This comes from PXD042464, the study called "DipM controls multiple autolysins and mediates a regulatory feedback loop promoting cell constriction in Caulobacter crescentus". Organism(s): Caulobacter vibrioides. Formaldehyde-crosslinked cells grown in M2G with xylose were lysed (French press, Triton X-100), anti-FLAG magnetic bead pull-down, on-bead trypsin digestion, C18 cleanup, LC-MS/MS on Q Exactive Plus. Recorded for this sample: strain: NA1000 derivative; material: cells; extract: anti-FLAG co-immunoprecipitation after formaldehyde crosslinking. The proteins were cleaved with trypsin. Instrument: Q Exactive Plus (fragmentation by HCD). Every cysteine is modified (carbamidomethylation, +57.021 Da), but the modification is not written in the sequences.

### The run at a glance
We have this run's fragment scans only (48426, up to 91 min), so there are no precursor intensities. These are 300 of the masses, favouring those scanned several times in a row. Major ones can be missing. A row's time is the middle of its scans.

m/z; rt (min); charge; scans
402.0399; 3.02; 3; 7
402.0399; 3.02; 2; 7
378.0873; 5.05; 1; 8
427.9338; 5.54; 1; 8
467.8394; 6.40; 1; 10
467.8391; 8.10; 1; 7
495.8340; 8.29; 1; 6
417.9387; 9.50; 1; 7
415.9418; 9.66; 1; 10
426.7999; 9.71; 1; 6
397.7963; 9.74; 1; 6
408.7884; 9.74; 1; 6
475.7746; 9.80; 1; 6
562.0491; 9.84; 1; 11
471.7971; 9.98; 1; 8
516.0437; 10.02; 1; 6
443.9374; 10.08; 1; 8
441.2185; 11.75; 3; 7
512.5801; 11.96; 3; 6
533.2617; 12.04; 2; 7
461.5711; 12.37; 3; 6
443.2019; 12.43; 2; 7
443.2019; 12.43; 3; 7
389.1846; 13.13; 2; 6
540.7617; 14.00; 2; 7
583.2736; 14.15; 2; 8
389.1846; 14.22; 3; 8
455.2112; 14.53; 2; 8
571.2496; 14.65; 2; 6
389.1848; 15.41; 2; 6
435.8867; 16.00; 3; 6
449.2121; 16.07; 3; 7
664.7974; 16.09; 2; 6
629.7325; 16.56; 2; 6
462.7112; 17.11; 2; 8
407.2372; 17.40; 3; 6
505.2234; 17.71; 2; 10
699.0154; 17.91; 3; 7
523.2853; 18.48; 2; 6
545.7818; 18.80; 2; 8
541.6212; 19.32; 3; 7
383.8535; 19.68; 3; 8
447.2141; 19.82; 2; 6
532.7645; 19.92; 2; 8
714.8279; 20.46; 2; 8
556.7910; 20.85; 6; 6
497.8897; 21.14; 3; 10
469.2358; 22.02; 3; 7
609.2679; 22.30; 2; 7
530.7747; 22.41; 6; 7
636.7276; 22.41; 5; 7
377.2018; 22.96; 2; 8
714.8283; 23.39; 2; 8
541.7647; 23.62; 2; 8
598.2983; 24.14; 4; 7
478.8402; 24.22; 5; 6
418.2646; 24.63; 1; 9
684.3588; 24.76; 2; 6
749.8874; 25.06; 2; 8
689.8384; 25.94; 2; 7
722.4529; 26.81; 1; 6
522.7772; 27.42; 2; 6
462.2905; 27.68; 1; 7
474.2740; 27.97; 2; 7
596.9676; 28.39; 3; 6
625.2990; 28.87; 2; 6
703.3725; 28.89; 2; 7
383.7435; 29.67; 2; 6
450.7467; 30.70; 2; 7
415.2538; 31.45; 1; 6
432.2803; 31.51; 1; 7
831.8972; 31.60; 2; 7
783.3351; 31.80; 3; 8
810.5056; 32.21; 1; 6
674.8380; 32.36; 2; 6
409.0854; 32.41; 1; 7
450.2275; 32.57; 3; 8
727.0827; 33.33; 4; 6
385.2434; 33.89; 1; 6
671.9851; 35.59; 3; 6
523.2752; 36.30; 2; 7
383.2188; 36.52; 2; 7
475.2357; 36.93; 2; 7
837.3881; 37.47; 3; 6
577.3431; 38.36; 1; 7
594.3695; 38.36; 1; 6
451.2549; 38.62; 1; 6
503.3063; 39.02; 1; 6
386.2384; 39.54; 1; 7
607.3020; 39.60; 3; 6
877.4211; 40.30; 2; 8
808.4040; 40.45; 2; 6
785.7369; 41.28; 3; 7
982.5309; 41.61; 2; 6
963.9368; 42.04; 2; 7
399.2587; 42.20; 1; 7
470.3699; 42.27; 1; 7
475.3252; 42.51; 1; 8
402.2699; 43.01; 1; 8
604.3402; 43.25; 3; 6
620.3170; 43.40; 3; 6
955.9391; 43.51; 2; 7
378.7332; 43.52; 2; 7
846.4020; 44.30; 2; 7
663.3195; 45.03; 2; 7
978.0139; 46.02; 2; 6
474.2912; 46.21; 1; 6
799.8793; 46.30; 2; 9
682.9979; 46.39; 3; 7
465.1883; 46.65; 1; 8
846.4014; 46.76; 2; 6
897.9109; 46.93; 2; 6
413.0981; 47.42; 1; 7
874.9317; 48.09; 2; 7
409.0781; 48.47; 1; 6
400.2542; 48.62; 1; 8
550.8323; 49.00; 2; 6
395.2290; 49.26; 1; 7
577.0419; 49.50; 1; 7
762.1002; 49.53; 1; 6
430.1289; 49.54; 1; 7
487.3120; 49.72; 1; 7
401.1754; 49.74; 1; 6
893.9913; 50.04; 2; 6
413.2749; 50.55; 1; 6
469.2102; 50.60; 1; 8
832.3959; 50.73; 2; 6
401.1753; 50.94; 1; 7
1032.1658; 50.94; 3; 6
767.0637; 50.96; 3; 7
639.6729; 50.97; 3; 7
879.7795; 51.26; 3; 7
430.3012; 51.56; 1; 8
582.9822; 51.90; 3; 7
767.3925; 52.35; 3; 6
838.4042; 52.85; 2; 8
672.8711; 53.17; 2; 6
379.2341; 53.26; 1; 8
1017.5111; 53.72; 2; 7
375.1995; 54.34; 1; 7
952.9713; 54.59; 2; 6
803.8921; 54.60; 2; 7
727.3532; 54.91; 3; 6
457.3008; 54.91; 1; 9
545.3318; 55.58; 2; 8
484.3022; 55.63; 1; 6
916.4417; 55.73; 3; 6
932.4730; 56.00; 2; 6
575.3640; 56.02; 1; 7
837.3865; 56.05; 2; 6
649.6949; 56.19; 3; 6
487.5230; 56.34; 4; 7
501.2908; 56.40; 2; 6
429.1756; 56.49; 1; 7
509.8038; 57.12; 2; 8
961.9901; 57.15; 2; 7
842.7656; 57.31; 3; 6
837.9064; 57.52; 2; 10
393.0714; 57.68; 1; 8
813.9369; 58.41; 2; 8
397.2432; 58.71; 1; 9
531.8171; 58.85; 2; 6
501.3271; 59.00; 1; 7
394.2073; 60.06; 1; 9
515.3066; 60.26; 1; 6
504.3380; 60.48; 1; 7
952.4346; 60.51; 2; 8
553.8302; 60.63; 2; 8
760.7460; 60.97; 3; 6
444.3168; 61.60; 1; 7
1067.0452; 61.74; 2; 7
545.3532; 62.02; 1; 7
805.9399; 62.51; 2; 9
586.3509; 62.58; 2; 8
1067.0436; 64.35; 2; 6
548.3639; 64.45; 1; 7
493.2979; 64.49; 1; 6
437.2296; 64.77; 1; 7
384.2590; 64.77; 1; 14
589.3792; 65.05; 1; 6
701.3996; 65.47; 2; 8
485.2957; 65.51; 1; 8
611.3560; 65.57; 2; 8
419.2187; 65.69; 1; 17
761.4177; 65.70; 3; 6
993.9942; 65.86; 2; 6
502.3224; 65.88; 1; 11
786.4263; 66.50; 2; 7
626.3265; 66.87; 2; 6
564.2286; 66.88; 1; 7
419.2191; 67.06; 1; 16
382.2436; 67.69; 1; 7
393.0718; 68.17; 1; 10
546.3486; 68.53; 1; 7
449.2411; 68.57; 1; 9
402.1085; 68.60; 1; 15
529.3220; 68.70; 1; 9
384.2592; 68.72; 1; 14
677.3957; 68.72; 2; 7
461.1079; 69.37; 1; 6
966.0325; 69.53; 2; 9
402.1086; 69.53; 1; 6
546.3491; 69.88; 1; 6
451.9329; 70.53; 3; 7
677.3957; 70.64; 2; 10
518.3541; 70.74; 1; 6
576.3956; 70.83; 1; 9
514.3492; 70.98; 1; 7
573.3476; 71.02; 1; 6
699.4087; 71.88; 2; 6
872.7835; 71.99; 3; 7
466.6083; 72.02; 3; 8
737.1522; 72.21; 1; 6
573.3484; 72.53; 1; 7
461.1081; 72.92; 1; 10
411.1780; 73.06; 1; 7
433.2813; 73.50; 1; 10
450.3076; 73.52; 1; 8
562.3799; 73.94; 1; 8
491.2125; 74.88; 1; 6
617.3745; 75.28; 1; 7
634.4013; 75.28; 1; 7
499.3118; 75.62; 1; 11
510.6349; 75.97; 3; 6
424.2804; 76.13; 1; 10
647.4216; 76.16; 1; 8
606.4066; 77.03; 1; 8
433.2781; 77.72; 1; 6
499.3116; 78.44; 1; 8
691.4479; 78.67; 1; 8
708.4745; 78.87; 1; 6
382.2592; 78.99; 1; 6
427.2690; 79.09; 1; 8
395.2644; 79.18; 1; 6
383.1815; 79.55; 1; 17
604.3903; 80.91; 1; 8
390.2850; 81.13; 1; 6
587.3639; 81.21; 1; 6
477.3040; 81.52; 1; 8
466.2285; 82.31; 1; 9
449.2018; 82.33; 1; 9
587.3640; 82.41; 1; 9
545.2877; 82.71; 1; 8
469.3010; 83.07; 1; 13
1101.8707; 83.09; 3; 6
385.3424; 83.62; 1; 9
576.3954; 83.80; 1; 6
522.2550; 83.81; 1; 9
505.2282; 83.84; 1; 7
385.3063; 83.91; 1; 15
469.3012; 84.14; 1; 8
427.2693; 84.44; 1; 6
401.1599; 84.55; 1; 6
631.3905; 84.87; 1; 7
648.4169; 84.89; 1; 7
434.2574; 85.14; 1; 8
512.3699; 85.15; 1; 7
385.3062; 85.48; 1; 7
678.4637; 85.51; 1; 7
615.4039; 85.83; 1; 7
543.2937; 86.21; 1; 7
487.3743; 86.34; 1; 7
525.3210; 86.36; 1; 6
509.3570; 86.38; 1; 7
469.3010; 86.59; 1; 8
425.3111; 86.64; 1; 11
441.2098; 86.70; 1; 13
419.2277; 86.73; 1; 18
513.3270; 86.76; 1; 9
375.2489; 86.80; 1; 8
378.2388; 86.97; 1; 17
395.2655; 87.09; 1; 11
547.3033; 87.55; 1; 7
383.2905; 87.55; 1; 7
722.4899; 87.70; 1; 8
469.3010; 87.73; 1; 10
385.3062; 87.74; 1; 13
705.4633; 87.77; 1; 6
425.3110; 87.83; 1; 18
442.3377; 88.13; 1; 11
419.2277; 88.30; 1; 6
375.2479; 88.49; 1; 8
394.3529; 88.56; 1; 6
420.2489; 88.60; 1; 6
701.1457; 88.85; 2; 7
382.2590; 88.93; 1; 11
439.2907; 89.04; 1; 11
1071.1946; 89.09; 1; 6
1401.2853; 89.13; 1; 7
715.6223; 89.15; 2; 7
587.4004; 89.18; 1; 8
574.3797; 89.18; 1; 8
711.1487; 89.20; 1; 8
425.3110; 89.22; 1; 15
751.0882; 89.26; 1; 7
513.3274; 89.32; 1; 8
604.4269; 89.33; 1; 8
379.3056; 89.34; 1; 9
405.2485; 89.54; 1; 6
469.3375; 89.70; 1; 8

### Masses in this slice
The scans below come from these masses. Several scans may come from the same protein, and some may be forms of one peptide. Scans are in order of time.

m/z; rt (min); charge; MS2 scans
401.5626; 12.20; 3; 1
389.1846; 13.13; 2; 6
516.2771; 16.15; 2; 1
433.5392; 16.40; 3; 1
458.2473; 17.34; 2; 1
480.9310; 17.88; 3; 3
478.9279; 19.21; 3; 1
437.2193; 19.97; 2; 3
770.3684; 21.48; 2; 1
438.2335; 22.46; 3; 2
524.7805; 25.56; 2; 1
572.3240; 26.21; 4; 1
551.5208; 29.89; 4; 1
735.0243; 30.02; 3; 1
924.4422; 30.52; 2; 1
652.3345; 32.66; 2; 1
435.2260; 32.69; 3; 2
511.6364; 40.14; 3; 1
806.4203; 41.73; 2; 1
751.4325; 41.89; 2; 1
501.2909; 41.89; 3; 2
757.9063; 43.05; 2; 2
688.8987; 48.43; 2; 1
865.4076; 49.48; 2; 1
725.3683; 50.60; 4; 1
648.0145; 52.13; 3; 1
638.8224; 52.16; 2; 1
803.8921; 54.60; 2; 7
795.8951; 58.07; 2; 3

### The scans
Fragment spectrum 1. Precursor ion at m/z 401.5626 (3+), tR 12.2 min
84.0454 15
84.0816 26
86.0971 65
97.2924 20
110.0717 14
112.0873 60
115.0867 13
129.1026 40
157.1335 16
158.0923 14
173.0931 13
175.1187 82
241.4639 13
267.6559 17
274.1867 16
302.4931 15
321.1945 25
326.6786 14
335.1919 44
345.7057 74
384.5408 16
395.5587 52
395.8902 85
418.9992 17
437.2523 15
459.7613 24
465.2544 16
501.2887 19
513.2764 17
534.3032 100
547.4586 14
Proposed sequence: QRLDRPYVR - confident, 99%
From: NADH-quinone oxidoreductase (nuoG, A0A0H3C8S6)
Peak identities: y1 = 175.1187 | y2 = 274.1867 | y3 = 437.2523 | y4 = 534.3032 | y4²⁺ = 267.6559 | y5²⁺ = 345.7057 | y7²⁺ = 459.7613 | b4 = 513.2764 | b5²⁺ = 335.1919 | b7²⁺ = 465.2544 | y1-NH3 = 158.0923 | b5-NH3²⁺ = 326.6786 | precursor-H2O³⁺ = 395.5587 | precursor-NH3³⁺ = 395.8902 | Q-NH3 immonium = 84.0454 | L/I immonium = 86.0971 | R-NH3 immonium = 112.0873

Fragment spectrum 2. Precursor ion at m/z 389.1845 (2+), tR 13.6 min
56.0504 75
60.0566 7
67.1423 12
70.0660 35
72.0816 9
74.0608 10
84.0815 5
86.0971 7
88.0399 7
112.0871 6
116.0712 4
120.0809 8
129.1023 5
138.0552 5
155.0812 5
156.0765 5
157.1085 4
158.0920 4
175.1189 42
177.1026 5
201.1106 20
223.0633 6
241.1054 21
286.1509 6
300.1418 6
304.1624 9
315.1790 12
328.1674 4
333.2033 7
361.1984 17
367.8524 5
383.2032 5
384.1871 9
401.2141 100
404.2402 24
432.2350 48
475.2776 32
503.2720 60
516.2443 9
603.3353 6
Proposed sequence: none found
Several fragments fit a peptide of similar m/z: RGFAAM(+15.99)DPER (3+), giving y1 = 175.1189 | y2 = 304.1624 | b3 = 361.1984 | y3 = 401.2141 | b4 = 432.2350 | b5 = 503.2720 | y4 = 516.2443

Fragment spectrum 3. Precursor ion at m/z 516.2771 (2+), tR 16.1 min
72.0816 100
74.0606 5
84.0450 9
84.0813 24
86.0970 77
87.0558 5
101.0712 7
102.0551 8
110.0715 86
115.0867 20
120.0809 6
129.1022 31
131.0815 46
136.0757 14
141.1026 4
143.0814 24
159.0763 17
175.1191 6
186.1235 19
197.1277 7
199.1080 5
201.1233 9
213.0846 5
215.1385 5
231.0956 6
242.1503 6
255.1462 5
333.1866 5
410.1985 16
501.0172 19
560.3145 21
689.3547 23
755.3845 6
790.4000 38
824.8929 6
Proposed sequence: AAVTEINTGR - confident, 99%
From: DUF1318 domain-containing protein (CCNA_03667, A0A0H3CDZ2)
Peak identities: y1 = 175.1191 | y3 = 333.1866 | y5 = 560.3145 | y6 = 689.3547 | y7 = 790.4000 | b2 = 143.0814 | b3 = 242.1503 | a2 = 115.0867 | internal-TG-CO = 131.0815 | internal-TG = 159.0763 | internal-VT = 201.1233 | internal-TE-H2O = 213.0846 | internal-TE = 231.0956 | V immonium = 72.0816 | T immonium = 74.0606 | E-H2O immonium = 84.0450 | L/I immonium = 86.0970 | N immonium = 87.0558 | E immonium = 102.0551

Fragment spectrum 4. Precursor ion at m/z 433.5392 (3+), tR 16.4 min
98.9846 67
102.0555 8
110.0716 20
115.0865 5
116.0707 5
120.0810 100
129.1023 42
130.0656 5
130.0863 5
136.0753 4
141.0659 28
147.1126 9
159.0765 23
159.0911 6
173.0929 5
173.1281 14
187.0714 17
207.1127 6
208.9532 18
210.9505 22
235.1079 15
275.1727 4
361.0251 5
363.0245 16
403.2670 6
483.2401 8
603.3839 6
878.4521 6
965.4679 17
Proposed sequence: ADFSDCSLKGAK - confident, 99%
From: Pentapeptide repeat protein (CCNA_02342, A0A0H3CBU5)
Peak identities: y1 = 147.1126 | y3 = 275.1727 | y4 = 403.2670 | y6 = 603.3839 | y9 = 965.4679 | y9²⁺ = 483.2401 | b2 = 187.0714 | y1-H2O = 129.1023 | y1-NH3 = 130.0863 | a2 = 159.0765 | internal-FS-CO = 207.1127 | internal-FS = 235.1079 | F immonium = 120.0810

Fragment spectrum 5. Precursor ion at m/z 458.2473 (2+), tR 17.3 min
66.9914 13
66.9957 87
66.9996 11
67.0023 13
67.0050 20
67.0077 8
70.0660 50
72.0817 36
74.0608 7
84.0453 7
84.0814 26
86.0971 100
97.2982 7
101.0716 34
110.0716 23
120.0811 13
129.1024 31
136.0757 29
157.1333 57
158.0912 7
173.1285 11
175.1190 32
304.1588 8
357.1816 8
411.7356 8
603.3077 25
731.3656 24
Proposed sequence: ALQGELER - likely, 75%
From: Flagellar M-ring protein (fliF, Q04954), if the peptide is right
Peak identities: y1 = 175.1190 | y2 = 304.1588 | y5 = 603.3077 | y6 = 731.3656 | y1-NH3 = 158.0912 | y6-H2O²⁺ = 357.1816 | a2 = 157.1333 | E-H2O immonium = 84.0453 | L/I immonium = 86.0971 | Q immonium = 101.0716

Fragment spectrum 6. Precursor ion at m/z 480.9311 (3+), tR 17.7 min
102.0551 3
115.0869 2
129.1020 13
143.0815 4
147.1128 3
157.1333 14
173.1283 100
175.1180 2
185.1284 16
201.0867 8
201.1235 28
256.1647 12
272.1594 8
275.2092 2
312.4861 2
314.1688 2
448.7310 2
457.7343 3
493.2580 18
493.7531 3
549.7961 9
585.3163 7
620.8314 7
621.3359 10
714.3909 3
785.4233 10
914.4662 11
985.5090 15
Proposed sequence: SLAALAEANTHSKK - confident, 99%
From: PHB granule-associated protein, phasin2 (CCNA_02242, A0A0H3CBK2)
Peak identities: y1 = 147.1128 | y2 = 275.2092 | y6 = 714.3909 | y7 = 785.4233 | y8 = 914.4662 | y8²⁺ = 457.7343 | y9 = 985.5090 | y9²⁺ = 493.2580 | y10²⁺ = 549.7961 | y11²⁺ = 585.3163 | y12²⁺ = 620.8314 | b2 = 201.1235 | b3 = 272.1594 | y1-H2O = 129.1020 | y8-H2O²⁺ = 448.7310 | a2 = 173.1283 | internal-AA-CO = 115.0869 | internal-AA = 143.0815 | internal-LA-CO = 157.1333 | internal-LA = 185.1284 | internal-AE = 201.0867 | internal-LAA = 256.1647 | internal-LAE = 314.1688 | E immonium = 102.0551 | y12²⁺ M+1 = 621.3359

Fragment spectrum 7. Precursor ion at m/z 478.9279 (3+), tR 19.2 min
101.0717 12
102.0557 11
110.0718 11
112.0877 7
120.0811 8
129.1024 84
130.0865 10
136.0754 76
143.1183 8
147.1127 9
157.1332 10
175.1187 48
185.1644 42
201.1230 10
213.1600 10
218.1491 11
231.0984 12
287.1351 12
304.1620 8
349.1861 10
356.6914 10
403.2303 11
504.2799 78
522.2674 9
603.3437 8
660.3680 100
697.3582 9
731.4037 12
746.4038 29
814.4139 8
Proposed sequence: QKVANYAGVTVER - confident, 99%
From: Ferrous iron transport protein B (CCNA_00749, A0A0H3C5G5)
Peak identities: y1 = 175.1187 | y2 = 304.1620 | y3 = 403.2303 | y4 = 504.2799 | y5 = 603.3437 | y6 = 660.3680 | y7 = 731.4037 | y2-NH3 = 287.1351 | b2-H2O²⁺ = 120.0811 | b8-H2O = 814.4139 | a1 = 101.0717 | internal-VT = 201.1230 | E immonium = 102.0557 | R-NH3 immonium = 112.0877 | Y immonium = 136.0754

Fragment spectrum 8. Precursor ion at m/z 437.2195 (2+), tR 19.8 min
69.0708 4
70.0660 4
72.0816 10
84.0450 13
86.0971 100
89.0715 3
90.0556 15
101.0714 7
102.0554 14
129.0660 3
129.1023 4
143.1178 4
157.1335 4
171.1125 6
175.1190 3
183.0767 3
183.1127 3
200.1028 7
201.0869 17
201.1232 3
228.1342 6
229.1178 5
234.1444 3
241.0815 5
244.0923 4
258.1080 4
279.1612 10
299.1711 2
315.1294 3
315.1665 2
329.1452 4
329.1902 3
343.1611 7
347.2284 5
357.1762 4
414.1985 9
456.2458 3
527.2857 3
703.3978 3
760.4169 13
Proposed sequence: IDAGVAQEA - confident, 99%
From: Large ribosomal subunit protein uL16 (rplP, B8H4E1)
Peak identities: y1 = 90.0556 | b2 = 229.1178 | b4 = 357.1762 | b5 = 456.2458 | b6 = 527.2857 | y2-H2O = 201.0869 | y3-H2O = 329.1452 | a2 = 201.1232 | internal-AG = 129.0660 | internal-AQ = 200.1028 | internal-DAG = 244.0923 | internal-QE = 258.1080 | internal-DAGV = 343.1611 | V immonium = 72.0816 | E-H2O immonium = 84.0450 | L/I immonium = 86.0971 | Q immonium = 101.0714 | E immonium = 102.0554
Likely co-fragmented peptide: IGGAEVLSK (2+), giving b2 = 171.1125 | b3 = 228.1342 | y2 = 234.1444 | b4 = 299.1711 | y3 = 347.2284 | y7 = 703.3978 | y8 = 760.4169

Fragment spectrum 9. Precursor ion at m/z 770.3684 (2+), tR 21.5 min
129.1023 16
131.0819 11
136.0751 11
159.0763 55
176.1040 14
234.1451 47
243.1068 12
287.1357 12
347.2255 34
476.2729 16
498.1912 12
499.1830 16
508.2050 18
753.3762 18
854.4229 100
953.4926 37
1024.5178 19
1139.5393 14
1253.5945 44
Proposed sequence: TGQNDAVTNYEISK - confident, 99%
From: Flagellar M-ring protein (fliF, Q04954)
Peak identities: y2 = 234.1451 | y3 = 347.2255 | y4 = 476.2729 | y6 = 753.3762 | y7 = 854.4229 | y8 = 953.4926 | y9 = 1024.5178 | y10 = 1139.5393 | y11 = 1253.5945 | b2 = 159.0763 | b3 = 287.1357 | y1-H2O = 129.1023 | b5-H2O = 498.1912 | b5-NH3 = 499.1830 | a2 = 131.0819 | internal-QN = 243.1068 | internal-TNYE = 508.2050 | Y immonium = 136.0751

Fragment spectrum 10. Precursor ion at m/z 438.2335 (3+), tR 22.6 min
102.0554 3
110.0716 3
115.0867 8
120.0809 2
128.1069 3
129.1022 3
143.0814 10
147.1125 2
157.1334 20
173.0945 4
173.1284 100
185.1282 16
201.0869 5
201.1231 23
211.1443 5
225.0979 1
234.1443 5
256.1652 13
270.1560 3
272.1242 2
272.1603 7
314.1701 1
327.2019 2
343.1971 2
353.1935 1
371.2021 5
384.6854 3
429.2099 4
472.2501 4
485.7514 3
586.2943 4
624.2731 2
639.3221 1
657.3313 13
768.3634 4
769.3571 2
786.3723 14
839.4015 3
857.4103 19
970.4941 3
Relative to scan 6, the neutral mass is about 128.09 Da lighter. Recurring here: that scan's b2, b3 and y1. Shifted by that mass, divided by the ion's charge: scan 6's y6 to 586.2943 (y5 here), y7 to 657.3313 (y6 here), y8 to 786.3723 (y7 here), y9 to 857.4103 (y8 here), y9²⁺ to 429.2099 (y8²⁺ here).
Proposed sequence: SLAALAEANTHSK - confident, 99%
From: PHB granule-associated protein, phasin2 (CCNA_02242, A0A0H3CBK2)
Peak identities: y1 = 147.1125 | y2 = 234.1443 | y3 = 371.2021 | y4 = 472.2501 | y5 = 586.2943 | y6 = 657.3313 | y7 = 786.3723 | y8 = 857.4103 | y8²⁺ = 429.2099 | y9 = 970.4941 | y9²⁺ = 485.7514 | b2 = 201.1231 | b3 = 272.1603 | b4 = 343.1971 | y1-H2O = 129.1022 | y3-H2O = 353.1935 | y6-H2O = 639.3221 | y7-H2O = 768.3634 | y7-H2O²⁺ = 384.6854 | y8-H2O = 839.4015 | a2 = 173.1284 | internal-AA-CO = 115.0867 | internal-AA = 143.0814 | internal-LA-CO = 157.1334 | internal-LA = 185.1282 | internal-AE = 201.0869 | internal-HS = 225.0979 | internal-LAA = 256.1652 | internal-AEA = 272.1242 | internal-LAE = 314.1701 | internal-AALA = 327.2019 | E immonium = 102.0554 | H immonium = 110.0716

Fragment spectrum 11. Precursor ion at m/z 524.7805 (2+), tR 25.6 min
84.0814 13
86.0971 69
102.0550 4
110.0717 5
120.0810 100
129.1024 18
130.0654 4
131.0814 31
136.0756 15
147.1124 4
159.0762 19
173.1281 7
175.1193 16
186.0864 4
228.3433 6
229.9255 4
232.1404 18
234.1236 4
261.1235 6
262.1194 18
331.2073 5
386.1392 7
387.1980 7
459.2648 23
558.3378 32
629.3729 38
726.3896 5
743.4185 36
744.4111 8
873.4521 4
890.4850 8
Proposed sequence: SAFNAVQVGR - confident, 99%
From: Arabinose-5-phosphate isomerase (CCNA_02346, A0A0H3CA79)
Peak identities: y1 = 175.1193 | y2 = 232.1404 | y3 = 331.2073 | y4 = 459.2648 | y5 = 558.3378 | y6 = 629.3729 | y7 = 743.4185 | y8 = 890.4850 | b2 = 159.0762 | y7-NH3 = 726.3896 | y8-NH3 = 873.4521 | a2 = 131.0814 | internal-NA = 186.0864 | internal-FN-CO = 234.1236 | internal-FN = 262.1194 | F immonium = 120.0810

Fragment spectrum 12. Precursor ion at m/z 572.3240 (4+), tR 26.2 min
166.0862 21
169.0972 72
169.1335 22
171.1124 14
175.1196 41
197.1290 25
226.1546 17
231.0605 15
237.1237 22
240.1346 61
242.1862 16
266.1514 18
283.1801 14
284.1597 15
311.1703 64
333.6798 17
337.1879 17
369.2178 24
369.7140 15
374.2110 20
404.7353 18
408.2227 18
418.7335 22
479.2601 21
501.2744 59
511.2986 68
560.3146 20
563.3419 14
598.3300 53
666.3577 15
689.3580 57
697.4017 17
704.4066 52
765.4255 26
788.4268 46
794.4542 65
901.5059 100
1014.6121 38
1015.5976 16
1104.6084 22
Proposed sequence: unknown

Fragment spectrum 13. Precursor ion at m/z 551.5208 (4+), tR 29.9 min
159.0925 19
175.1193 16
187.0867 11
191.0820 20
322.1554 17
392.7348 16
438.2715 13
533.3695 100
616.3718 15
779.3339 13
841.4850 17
Proposed sequence: YWSPEHQEAYAGPAEALKR - possible, 60%
From: DUF2093 domain-containing protein (CCNA_02330, A0A0H3CA61), if the peptide is right
Peak identities: y1 = 175.1193 | y5 = 616.3718 | y7²⁺ = 392.7348 | y8 = 841.4850 | a2 = 322.1554 | W immonium = 159.0925

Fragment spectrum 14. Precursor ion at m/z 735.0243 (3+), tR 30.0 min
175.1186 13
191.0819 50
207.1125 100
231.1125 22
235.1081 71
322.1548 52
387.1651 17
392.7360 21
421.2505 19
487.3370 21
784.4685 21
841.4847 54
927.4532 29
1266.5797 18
Proposed sequence: YWSPEHQEAYAGPAEALKR - probable, 90%
From: DUF2093 domain-containing protein (CCNA_02330, A0A0H3CA61)
Peak identities: y1 = 175.1186 | y4 = 487.3370 | y7 = 784.4685 | y7²⁺ = 392.7360 | y8 = 841.4847 | y8²⁺ = 421.2505 | y17²⁺ = 927.4532 | a2 = 322.1548 | internal-AY-CO = 207.1125 | internal-AY = 235.1081

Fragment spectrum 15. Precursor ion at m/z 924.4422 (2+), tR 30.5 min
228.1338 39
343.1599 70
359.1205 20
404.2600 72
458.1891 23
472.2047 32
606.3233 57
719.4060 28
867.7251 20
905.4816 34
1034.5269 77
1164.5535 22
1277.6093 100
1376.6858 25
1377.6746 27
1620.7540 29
Proposed sequence: INDEVNEEWISDKTR - confident, 99%
From: NADH-quinone oxidoreductase (nuoG, A0A0H3C8S6)
Peak identities: y3 = 404.2600 | y5 = 606.3233 | y6 = 719.4060 | y7 = 905.4816 | y8 = 1034.5269 | y10 = 1277.6093 | y11 = 1376.6858 | y13 = 1620.7540 | b2 = 228.1338 | b3 = 343.1599 | b4 = 472.2047 | internal-NDE = 359.1205 | internal-NDEV = 458.1891

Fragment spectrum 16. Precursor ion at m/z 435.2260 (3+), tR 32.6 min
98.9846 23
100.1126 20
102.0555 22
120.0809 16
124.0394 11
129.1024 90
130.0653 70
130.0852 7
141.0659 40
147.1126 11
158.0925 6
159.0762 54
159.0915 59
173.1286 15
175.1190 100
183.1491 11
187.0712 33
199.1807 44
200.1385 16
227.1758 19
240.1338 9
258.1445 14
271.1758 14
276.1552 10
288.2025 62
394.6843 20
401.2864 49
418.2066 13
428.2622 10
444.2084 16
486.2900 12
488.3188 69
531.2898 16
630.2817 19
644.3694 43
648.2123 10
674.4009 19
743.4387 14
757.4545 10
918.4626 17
Proposed sequence: GEAKEDWSILR - confident, 99%
From: NADH-quinone oxidoreductase (nuoG, A0A0H3C8S6)
Peak identities: y1 = 175.1190 | y2 = 288.2025 | y3 = 401.2864 | y4 = 488.3188 | y5 = 674.4009 | y7 = 918.4626 | b2 = 187.0712 | y1-NH3 = 158.0925 | y2-NH3 = 271.1758 | a2 = 159.0762 | internal-IL-CO = 199.1807 | internal-AK = 200.1385 | internal-IL = 227.1758 | internal-KE-H2O = 240.1338 | internal-KE = 258.1445 | internal-AKED = 444.2084 | E immonium = 102.0555 | W immonium = 159.0915

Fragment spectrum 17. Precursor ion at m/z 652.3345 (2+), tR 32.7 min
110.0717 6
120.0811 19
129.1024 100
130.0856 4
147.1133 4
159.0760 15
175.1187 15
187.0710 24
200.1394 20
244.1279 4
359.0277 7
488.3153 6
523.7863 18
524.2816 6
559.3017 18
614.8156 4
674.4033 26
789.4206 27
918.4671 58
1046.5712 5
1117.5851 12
Same neutral mass as scan 16, at another charge and at about the same time. Recurring here: that scan's b2, y1, y4, y5 and y7.
Proposed sequence: GEAKEDWSILR - confident, 99%
From: NADH-quinone oxidoreductase (nuoG, A0A0H3C8S6)
Peak identities: y1 = 175.1187 | y4 = 488.3153 | y5 = 674.4033 | y6 = 789.4206 | y7 = 918.4671 | y8 = 1046.5712 | y8²⁺ = 523.7863 | y9 = 1117.5851 | y9²⁺ = 559.3017 | b2 = 187.0710 | y10-H2O²⁺ = 614.8156 | a2 = 159.0760 | internal-AK = 200.1394

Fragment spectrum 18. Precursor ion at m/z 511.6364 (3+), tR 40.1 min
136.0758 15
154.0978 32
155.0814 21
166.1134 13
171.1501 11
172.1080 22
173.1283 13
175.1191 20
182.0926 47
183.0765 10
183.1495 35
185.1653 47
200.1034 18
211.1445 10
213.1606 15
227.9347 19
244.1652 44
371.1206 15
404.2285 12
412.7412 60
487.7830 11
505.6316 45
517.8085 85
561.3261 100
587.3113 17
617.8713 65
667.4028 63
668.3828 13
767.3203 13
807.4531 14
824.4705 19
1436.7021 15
Proposed sequence: QAVLSPLPLGPERR - confident, 99%
From: Pentapeptide repeat protein (CCNA_02342, A0A0H3CBU5)
Peak identities: y1 = 175.1191 | y2²⁺ = 166.1134 | y7 = 824.4705 | y7²⁺ = 412.7412 | y9²⁺ = 517.8085 | y10²⁺ = 561.3261 | y11²⁺ = 617.8713 | y12²⁺ = 667.4028 | b2 = 200.1034 | y7-NH3 = 807.4531 | y7-NH3²⁺ = 404.2285 | b2-H2O = 182.0926 | b2-NH3 = 183.0765 | a2 = 172.1080 | precursor-H2O³⁺ = 505.6316 | internal-GP = 155.0814 | internal-PL-CO = 183.1495 | internal-VL-CO = 185.1653 | internal-PL = 211.1445 | internal-VL = 213.1606

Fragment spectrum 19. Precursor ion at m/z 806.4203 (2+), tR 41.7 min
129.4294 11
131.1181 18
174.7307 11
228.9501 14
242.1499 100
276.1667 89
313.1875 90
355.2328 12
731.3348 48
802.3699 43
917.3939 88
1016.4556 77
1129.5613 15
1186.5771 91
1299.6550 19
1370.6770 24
Proposed sequence: LQALGLVDAPEGGDTR - confident, 99%
From: dTDP-glucose 4,6-dehydratase (CCNA_01439, A0A0H3C7C2)
Peak identities: y2 = 276.1667 | y7 = 731.3348 | y8 = 802.3699 | y9 = 917.3939 | y10 = 1016.4556 | y11 = 1129.5613 | y12 = 1186.5771 | y13 = 1299.6550 | y14 = 1370.6770 | b2 = 242.1499 | b3 = 313.1875 | internal-ALGL = 355.2328

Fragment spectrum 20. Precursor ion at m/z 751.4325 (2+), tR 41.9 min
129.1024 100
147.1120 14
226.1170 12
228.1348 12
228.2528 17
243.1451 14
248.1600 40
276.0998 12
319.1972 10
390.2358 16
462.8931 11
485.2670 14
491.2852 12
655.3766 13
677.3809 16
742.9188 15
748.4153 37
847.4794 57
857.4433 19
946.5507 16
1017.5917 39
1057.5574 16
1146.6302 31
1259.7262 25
Proposed sequence: KNLEAVVASVTAATK - confident, 99%
From: PHB granule-associated protein, phasin2 (CCNA_02242, A0A0H3CBK2)
Peak identities: y1 = 147.1120 | y2 = 248.1600 | y3 = 319.1972 | y4 = 390.2358 | y5 = 491.2852 | y7 = 677.3809 | y8 = 748.4153 | y9 = 847.4794 | y10 = 946.5507 | y11 = 1017.5917 | y12 = 1146.6302 | y13 = 1259.7262 | b2 = 243.1451 | b4 = 485.2670 | b6 = 655.3766 | y1-H2O = 129.1024 | b2-NH3 = 226.1170 | precursor-NH3²⁺ = 742.9188 | internal-NL = 228.1348

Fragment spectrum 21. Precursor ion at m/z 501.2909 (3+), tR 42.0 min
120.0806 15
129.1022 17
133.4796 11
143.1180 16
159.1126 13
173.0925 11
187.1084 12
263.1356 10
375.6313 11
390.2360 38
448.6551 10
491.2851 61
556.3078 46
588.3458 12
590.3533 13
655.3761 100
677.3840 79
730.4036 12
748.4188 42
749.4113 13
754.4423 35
Same neutral mass as scan 20, in a different charge state and at about the same time. Shared peaks include scan 20's b6, y4, y5, y7 and y8.
Proposed sequence: KNLEAVVASVTAATK - confident, 99%
From: PHB granule-associated protein, phasin2 (CCNA_02242, A0A0H3CBK2)
Peak identities: y4 = 390.2360 | y5 = 491.2851 | y6 = 590.3533 | y7 = 677.3840 | y8 = 748.4188 | b5 = 556.3078 | b6 = 655.3761 | b7 = 754.4423 | y1-H2O = 129.1022 | y4-NH3²⁺ = 187.1084 | y8-H2O = 730.4036 | internal-TA = 173.0925

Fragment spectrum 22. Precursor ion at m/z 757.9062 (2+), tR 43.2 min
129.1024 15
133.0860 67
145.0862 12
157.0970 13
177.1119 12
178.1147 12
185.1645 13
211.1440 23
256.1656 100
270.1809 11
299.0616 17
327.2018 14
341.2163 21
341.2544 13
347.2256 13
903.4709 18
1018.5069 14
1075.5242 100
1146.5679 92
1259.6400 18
Proposed sequence: VGVIAGDLQDAESLK - confident, 99%
From: NADH-quinone oxidoreductase (nuoG, A0A0H3C8S6)
Peak identities: y3 = 347.2256 | y8 = 903.4709 | y9 = 1018.5069 | y10 = 1075.5242 | y11 = 1146.5679 | y12 = 1259.6400 | b2 = 157.0970 | b3 = 256.1656 | a2 = 129.1024 | internal-GVI = 270.1809 | internal-GVIA = 341.2163

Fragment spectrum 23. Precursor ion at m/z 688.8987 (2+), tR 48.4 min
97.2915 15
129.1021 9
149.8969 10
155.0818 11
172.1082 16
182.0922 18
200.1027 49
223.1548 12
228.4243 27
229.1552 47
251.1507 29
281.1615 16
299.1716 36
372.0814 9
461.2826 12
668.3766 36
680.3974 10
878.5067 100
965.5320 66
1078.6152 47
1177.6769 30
Proposed sequence: QAVLSPLPLGPER - probable, 90%
From: Pentapeptide repeat protein (CCNA_02342, A0A0H3CBU5)
Peak identities: y6 = 668.3766 | y8 = 878.5067 | y9 = 965.5320 | y10 = 1078.6152 | y11 = 1177.6769 | b2 = 200.1027 | b3 = 299.1716 | b2-H2O = 182.0922 | b3-H2O = 281.1615 | a2 = 172.1082 | precursor-NH3²⁺ = 680.3974 | internal-GP = 155.0818

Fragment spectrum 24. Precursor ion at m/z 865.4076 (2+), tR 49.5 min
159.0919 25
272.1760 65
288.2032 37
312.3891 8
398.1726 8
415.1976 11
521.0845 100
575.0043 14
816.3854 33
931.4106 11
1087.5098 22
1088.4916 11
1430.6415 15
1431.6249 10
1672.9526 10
Proposed sequence: WIDLDGVDSPNDDLR - probable, 90%
From: dTDP-glucose 4,6-dehydratase (CCNA_01439, A0A0H3C7C2)
Peak identities: y2 = 288.2032 | y7 = 816.3854 | y8 = 931.4106 | y10 = 1087.5098 | y13 = 1430.6415 | b3 = 415.1976 | a2 = 272.1760 | W immonium = 159.0919

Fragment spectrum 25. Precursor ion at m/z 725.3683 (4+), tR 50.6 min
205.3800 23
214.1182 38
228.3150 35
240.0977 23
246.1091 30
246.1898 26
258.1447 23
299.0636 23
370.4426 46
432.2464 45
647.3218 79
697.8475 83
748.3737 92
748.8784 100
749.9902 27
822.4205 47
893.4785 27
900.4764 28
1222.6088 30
Proposed sequence: AAAENLKTTVEQFTTASNQAFKDGVEK - probable, 90%
From: PHB granule-associated protein, phasin2 (CCNA_02242, A0A0H3CBK2)
Peak identities: y4 = 432.2464 | y7 = 822.4205 | y8 = 893.4785 | y11 = 1222.6088 | y12²⁺ = 647.3218 | y13²⁺ = 697.8475 | y14²⁺ = 748.3737 | b3 = 214.1182 | b9 = 900.4764 | y2-H2O = 258.1447 | y14²⁺ M+1 = 748.8784

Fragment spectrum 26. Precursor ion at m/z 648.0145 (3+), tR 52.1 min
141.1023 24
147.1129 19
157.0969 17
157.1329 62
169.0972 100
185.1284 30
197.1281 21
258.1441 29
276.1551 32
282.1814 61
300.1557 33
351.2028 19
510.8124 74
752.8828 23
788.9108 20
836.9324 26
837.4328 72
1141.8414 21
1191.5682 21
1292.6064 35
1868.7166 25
Proposed sequence: GVIPALVTPFRDGEVDEK - probable, 90%
From: 4-hydroxy-tetrahydrodipicolinate synthase (dapA, Q9A900)
Peak identities: y1 = 147.1129 | y2 = 276.1551 | y10 = 1191.5682 | y11 = 1292.6064 | y13²⁺ = 752.8828 | y15²⁺ = 836.9324 | b2 = 157.0969 | y2-H2O = 258.1441 | internal-IPA = 282.1814

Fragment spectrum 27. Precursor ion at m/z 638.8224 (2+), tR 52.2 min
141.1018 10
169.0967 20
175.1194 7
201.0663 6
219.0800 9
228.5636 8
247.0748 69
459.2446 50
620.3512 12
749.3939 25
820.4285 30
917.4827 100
Proposed sequence: MDIPAELNFAR - confident, 99%
From: Type I secretion protein CdzA, transmembrane ATPase/peptidase (cdzA, A0A0H3C646)
Peak identities: y1 = 175.1194 | y5 = 620.3512 | y6 = 749.3939 | y7 = 820.4285 | y8 = 917.4827 | y8²⁺ = 459.2446 | b2 = 247.0748 | a2 = 219.0800 | internal-PA-CO = 141.1018 | internal-PA = 169.0967

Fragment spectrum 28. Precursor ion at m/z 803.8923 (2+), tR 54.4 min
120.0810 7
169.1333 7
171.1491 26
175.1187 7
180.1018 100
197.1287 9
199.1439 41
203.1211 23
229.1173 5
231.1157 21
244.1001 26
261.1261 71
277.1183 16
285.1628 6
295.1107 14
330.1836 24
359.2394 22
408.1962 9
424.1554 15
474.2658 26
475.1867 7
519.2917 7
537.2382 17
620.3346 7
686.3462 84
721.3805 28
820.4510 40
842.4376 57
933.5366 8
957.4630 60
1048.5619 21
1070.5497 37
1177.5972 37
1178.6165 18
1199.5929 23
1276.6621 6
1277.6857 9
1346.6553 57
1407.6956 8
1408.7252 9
Proposed sequence: IM(+15.99)FEIDGVPDDIAR - confident, 99%
From: Large ribosomal subunit protein uL16 (rplP, B8H4E1)
Peak identities: y1 = 175.1187 | y3 = 359.2394 | y4 = 474.2658 | y6 = 686.3462 | y8 = 842.4376 | y9 = 957.4630 | y10 = 1070.5497 | y11 = 1199.5929 | y12 = 1346.6553 | b2 = 261.1261 | b3 = 408.1962 | b4 = 537.2382 | b2-CH4SO = 197.1287 | internal-ID = 229.1173 | internal-FE = 277.1183 | internal-M(+15.99)F = 295.1107 | internal-M(+15.99)FE = 424.1554 | F immonium = 120.0810

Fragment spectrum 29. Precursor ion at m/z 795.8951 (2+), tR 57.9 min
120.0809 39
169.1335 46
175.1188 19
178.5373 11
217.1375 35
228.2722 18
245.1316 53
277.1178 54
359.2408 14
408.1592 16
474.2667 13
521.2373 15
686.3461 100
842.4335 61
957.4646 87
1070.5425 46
Compared with scan 28, this peptide measures about 15.99 Da lighter. The peaks in common include scan 28's y1, y3, y4, y6, y8, y9 and y10. Moved by the same mass: scan 28's b2 to 245.1316, b4 to 521.2373.
Proposed sequence: IMFEIDGVPDDIAR - confident, 99%
From: Large ribosomal subunit protein uL16 (rplP, B8H4E1)
Peak identities: y1 = 175.1188 | y3 = 359.2408 | y4 = 474.2667 | y6 = 686.3461 | y8 = 842.4335 | y9 = 957.4646 | y10 = 1070.5425 | b2 = 245.1316 | b4 = 521.2373 | a2 = 217.1375 | internal-FE = 277.1178 | internal-MFE = 408.1592 | F immonium = 120.0809

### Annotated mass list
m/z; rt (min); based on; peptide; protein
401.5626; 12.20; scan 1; QRLDRPYVR; nuoG
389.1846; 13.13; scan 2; unlabelled; -
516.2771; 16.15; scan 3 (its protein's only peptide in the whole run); AAVTEINTGR; DUF1318 domain-containing protein (A0A0H3CDZ2) (rests on one peptide)
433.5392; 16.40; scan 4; ADFSDCSLKGAK; Pentapeptide repeat protein (A0A0H3CBU5)
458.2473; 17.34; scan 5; ALQGELER (uncertain); fliF, if the peptide is right
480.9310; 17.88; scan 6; SLAALAEANTHSKK; PHB granule-associated protein, phasin2 (A0A0H3CBK2)
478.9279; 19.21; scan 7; QKVANYAGVTVER; Ferrous iron transport protein B (A0A0H3C5G5)
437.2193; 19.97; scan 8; IDAGVAQEA; rplP
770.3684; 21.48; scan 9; TGQNDAVTNYEISK; fliF
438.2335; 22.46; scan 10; SLAALAEANTHSK; PHB granule-associated protein, phasin2 (A0A0H3CBK2)
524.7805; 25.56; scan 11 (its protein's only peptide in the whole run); SAFNAVQVGR; Arabinose-5-phosphate isomerase (A0A0H3CA79) (rests on one peptide)
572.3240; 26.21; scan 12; unlabelled; -
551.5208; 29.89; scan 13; YWSPEHQEAYAGPAEALKR (uncertain); DUF2093 domain-containing protein (A0A0H3CA61), if the peptide is right
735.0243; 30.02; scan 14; YWSPEHQEAYAGPAEALKR; DUF2093 domain-containing protein (A0A0H3CA61)
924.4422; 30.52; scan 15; INDEVNEEWISDKTR; nuoG
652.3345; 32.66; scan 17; GEAKEDWSILR; nuoG
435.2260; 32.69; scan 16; GEAKEDWSILR; nuoG
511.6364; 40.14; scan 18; QAVLSPLPLGPERR; Pentapeptide repeat protein (A0A0H3CBU5)
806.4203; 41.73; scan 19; LQALGLVDAPEGGDTR; dTDP-glucose 4,6-dehydratase (A0A0H3C7C2)
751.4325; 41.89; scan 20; KNLEAVVASVTAATK; PHB granule-associated protein, phasin2 (A0A0H3CBK2)
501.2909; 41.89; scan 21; KNLEAVVASVTAATK; PHB granule-associated protein, phasin2 (A0A0H3CBK2)
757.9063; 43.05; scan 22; VGVIAGDLQDAESLK; nuoG
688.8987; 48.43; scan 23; QAVLSPLPLGPER; Pentapeptide repeat protein (A0A0H3CBU5)
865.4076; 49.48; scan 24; WIDLDGVDSPNDDLR; dTDP-glucose 4,6-dehydratase (A0A0H3C7C2)
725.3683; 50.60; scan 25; AAAENLKTTVEQFTTASNQAFKDGVEK; PHB granule-associated protein, phasin2 (A0A0H3CBK2)
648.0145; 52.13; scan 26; GVIPALVTPFRDGEVDEK; dapA
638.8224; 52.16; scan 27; MDIPAELNFAR; cdzA
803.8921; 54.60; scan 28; IM(+15.99)FEIDGVPDDIAR; rplP
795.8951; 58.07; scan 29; IMFEIDGVPDDIAR; rplP

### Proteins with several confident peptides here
- Scans 1, 15, 16, 17 and 22: 4 peptides of NADH-quinone oxidoreductase (nuoG, A0A0H3C8S6). These scans cover residues 248-262, 271-279, 308-322 and 581-591 of its 686 residues.
- Scans 4, 18 and 23: 3 peptides of Pentapeptide repeat protein (CCNA_02342, A0A0H3CBU5). These scans cover residues 169-180 and 346-359 of its 421 residues.
- Scans 6, 10, 20, 21 and 25: 4 peptides of PHB granule-associated protein, phasin2 (CCNA_02242, A0A0H3CBK2). These scans cover residues 2-56 of its 144 residues.
- Scans 8, 28 and 29: 2 peptides of Large ribosomal subunit protein uL16 (rplP, B8H4E1). These scans cover residues 102-115 and 135-143 of its 143 residues.
- Scans 19 and 24: 2 peptides of dTDP-glucose 4,6-dehydratase (CCNA_01439, A0A0H3C7C2). These scans cover residues 262-277 and 294-308 of its 466 residues.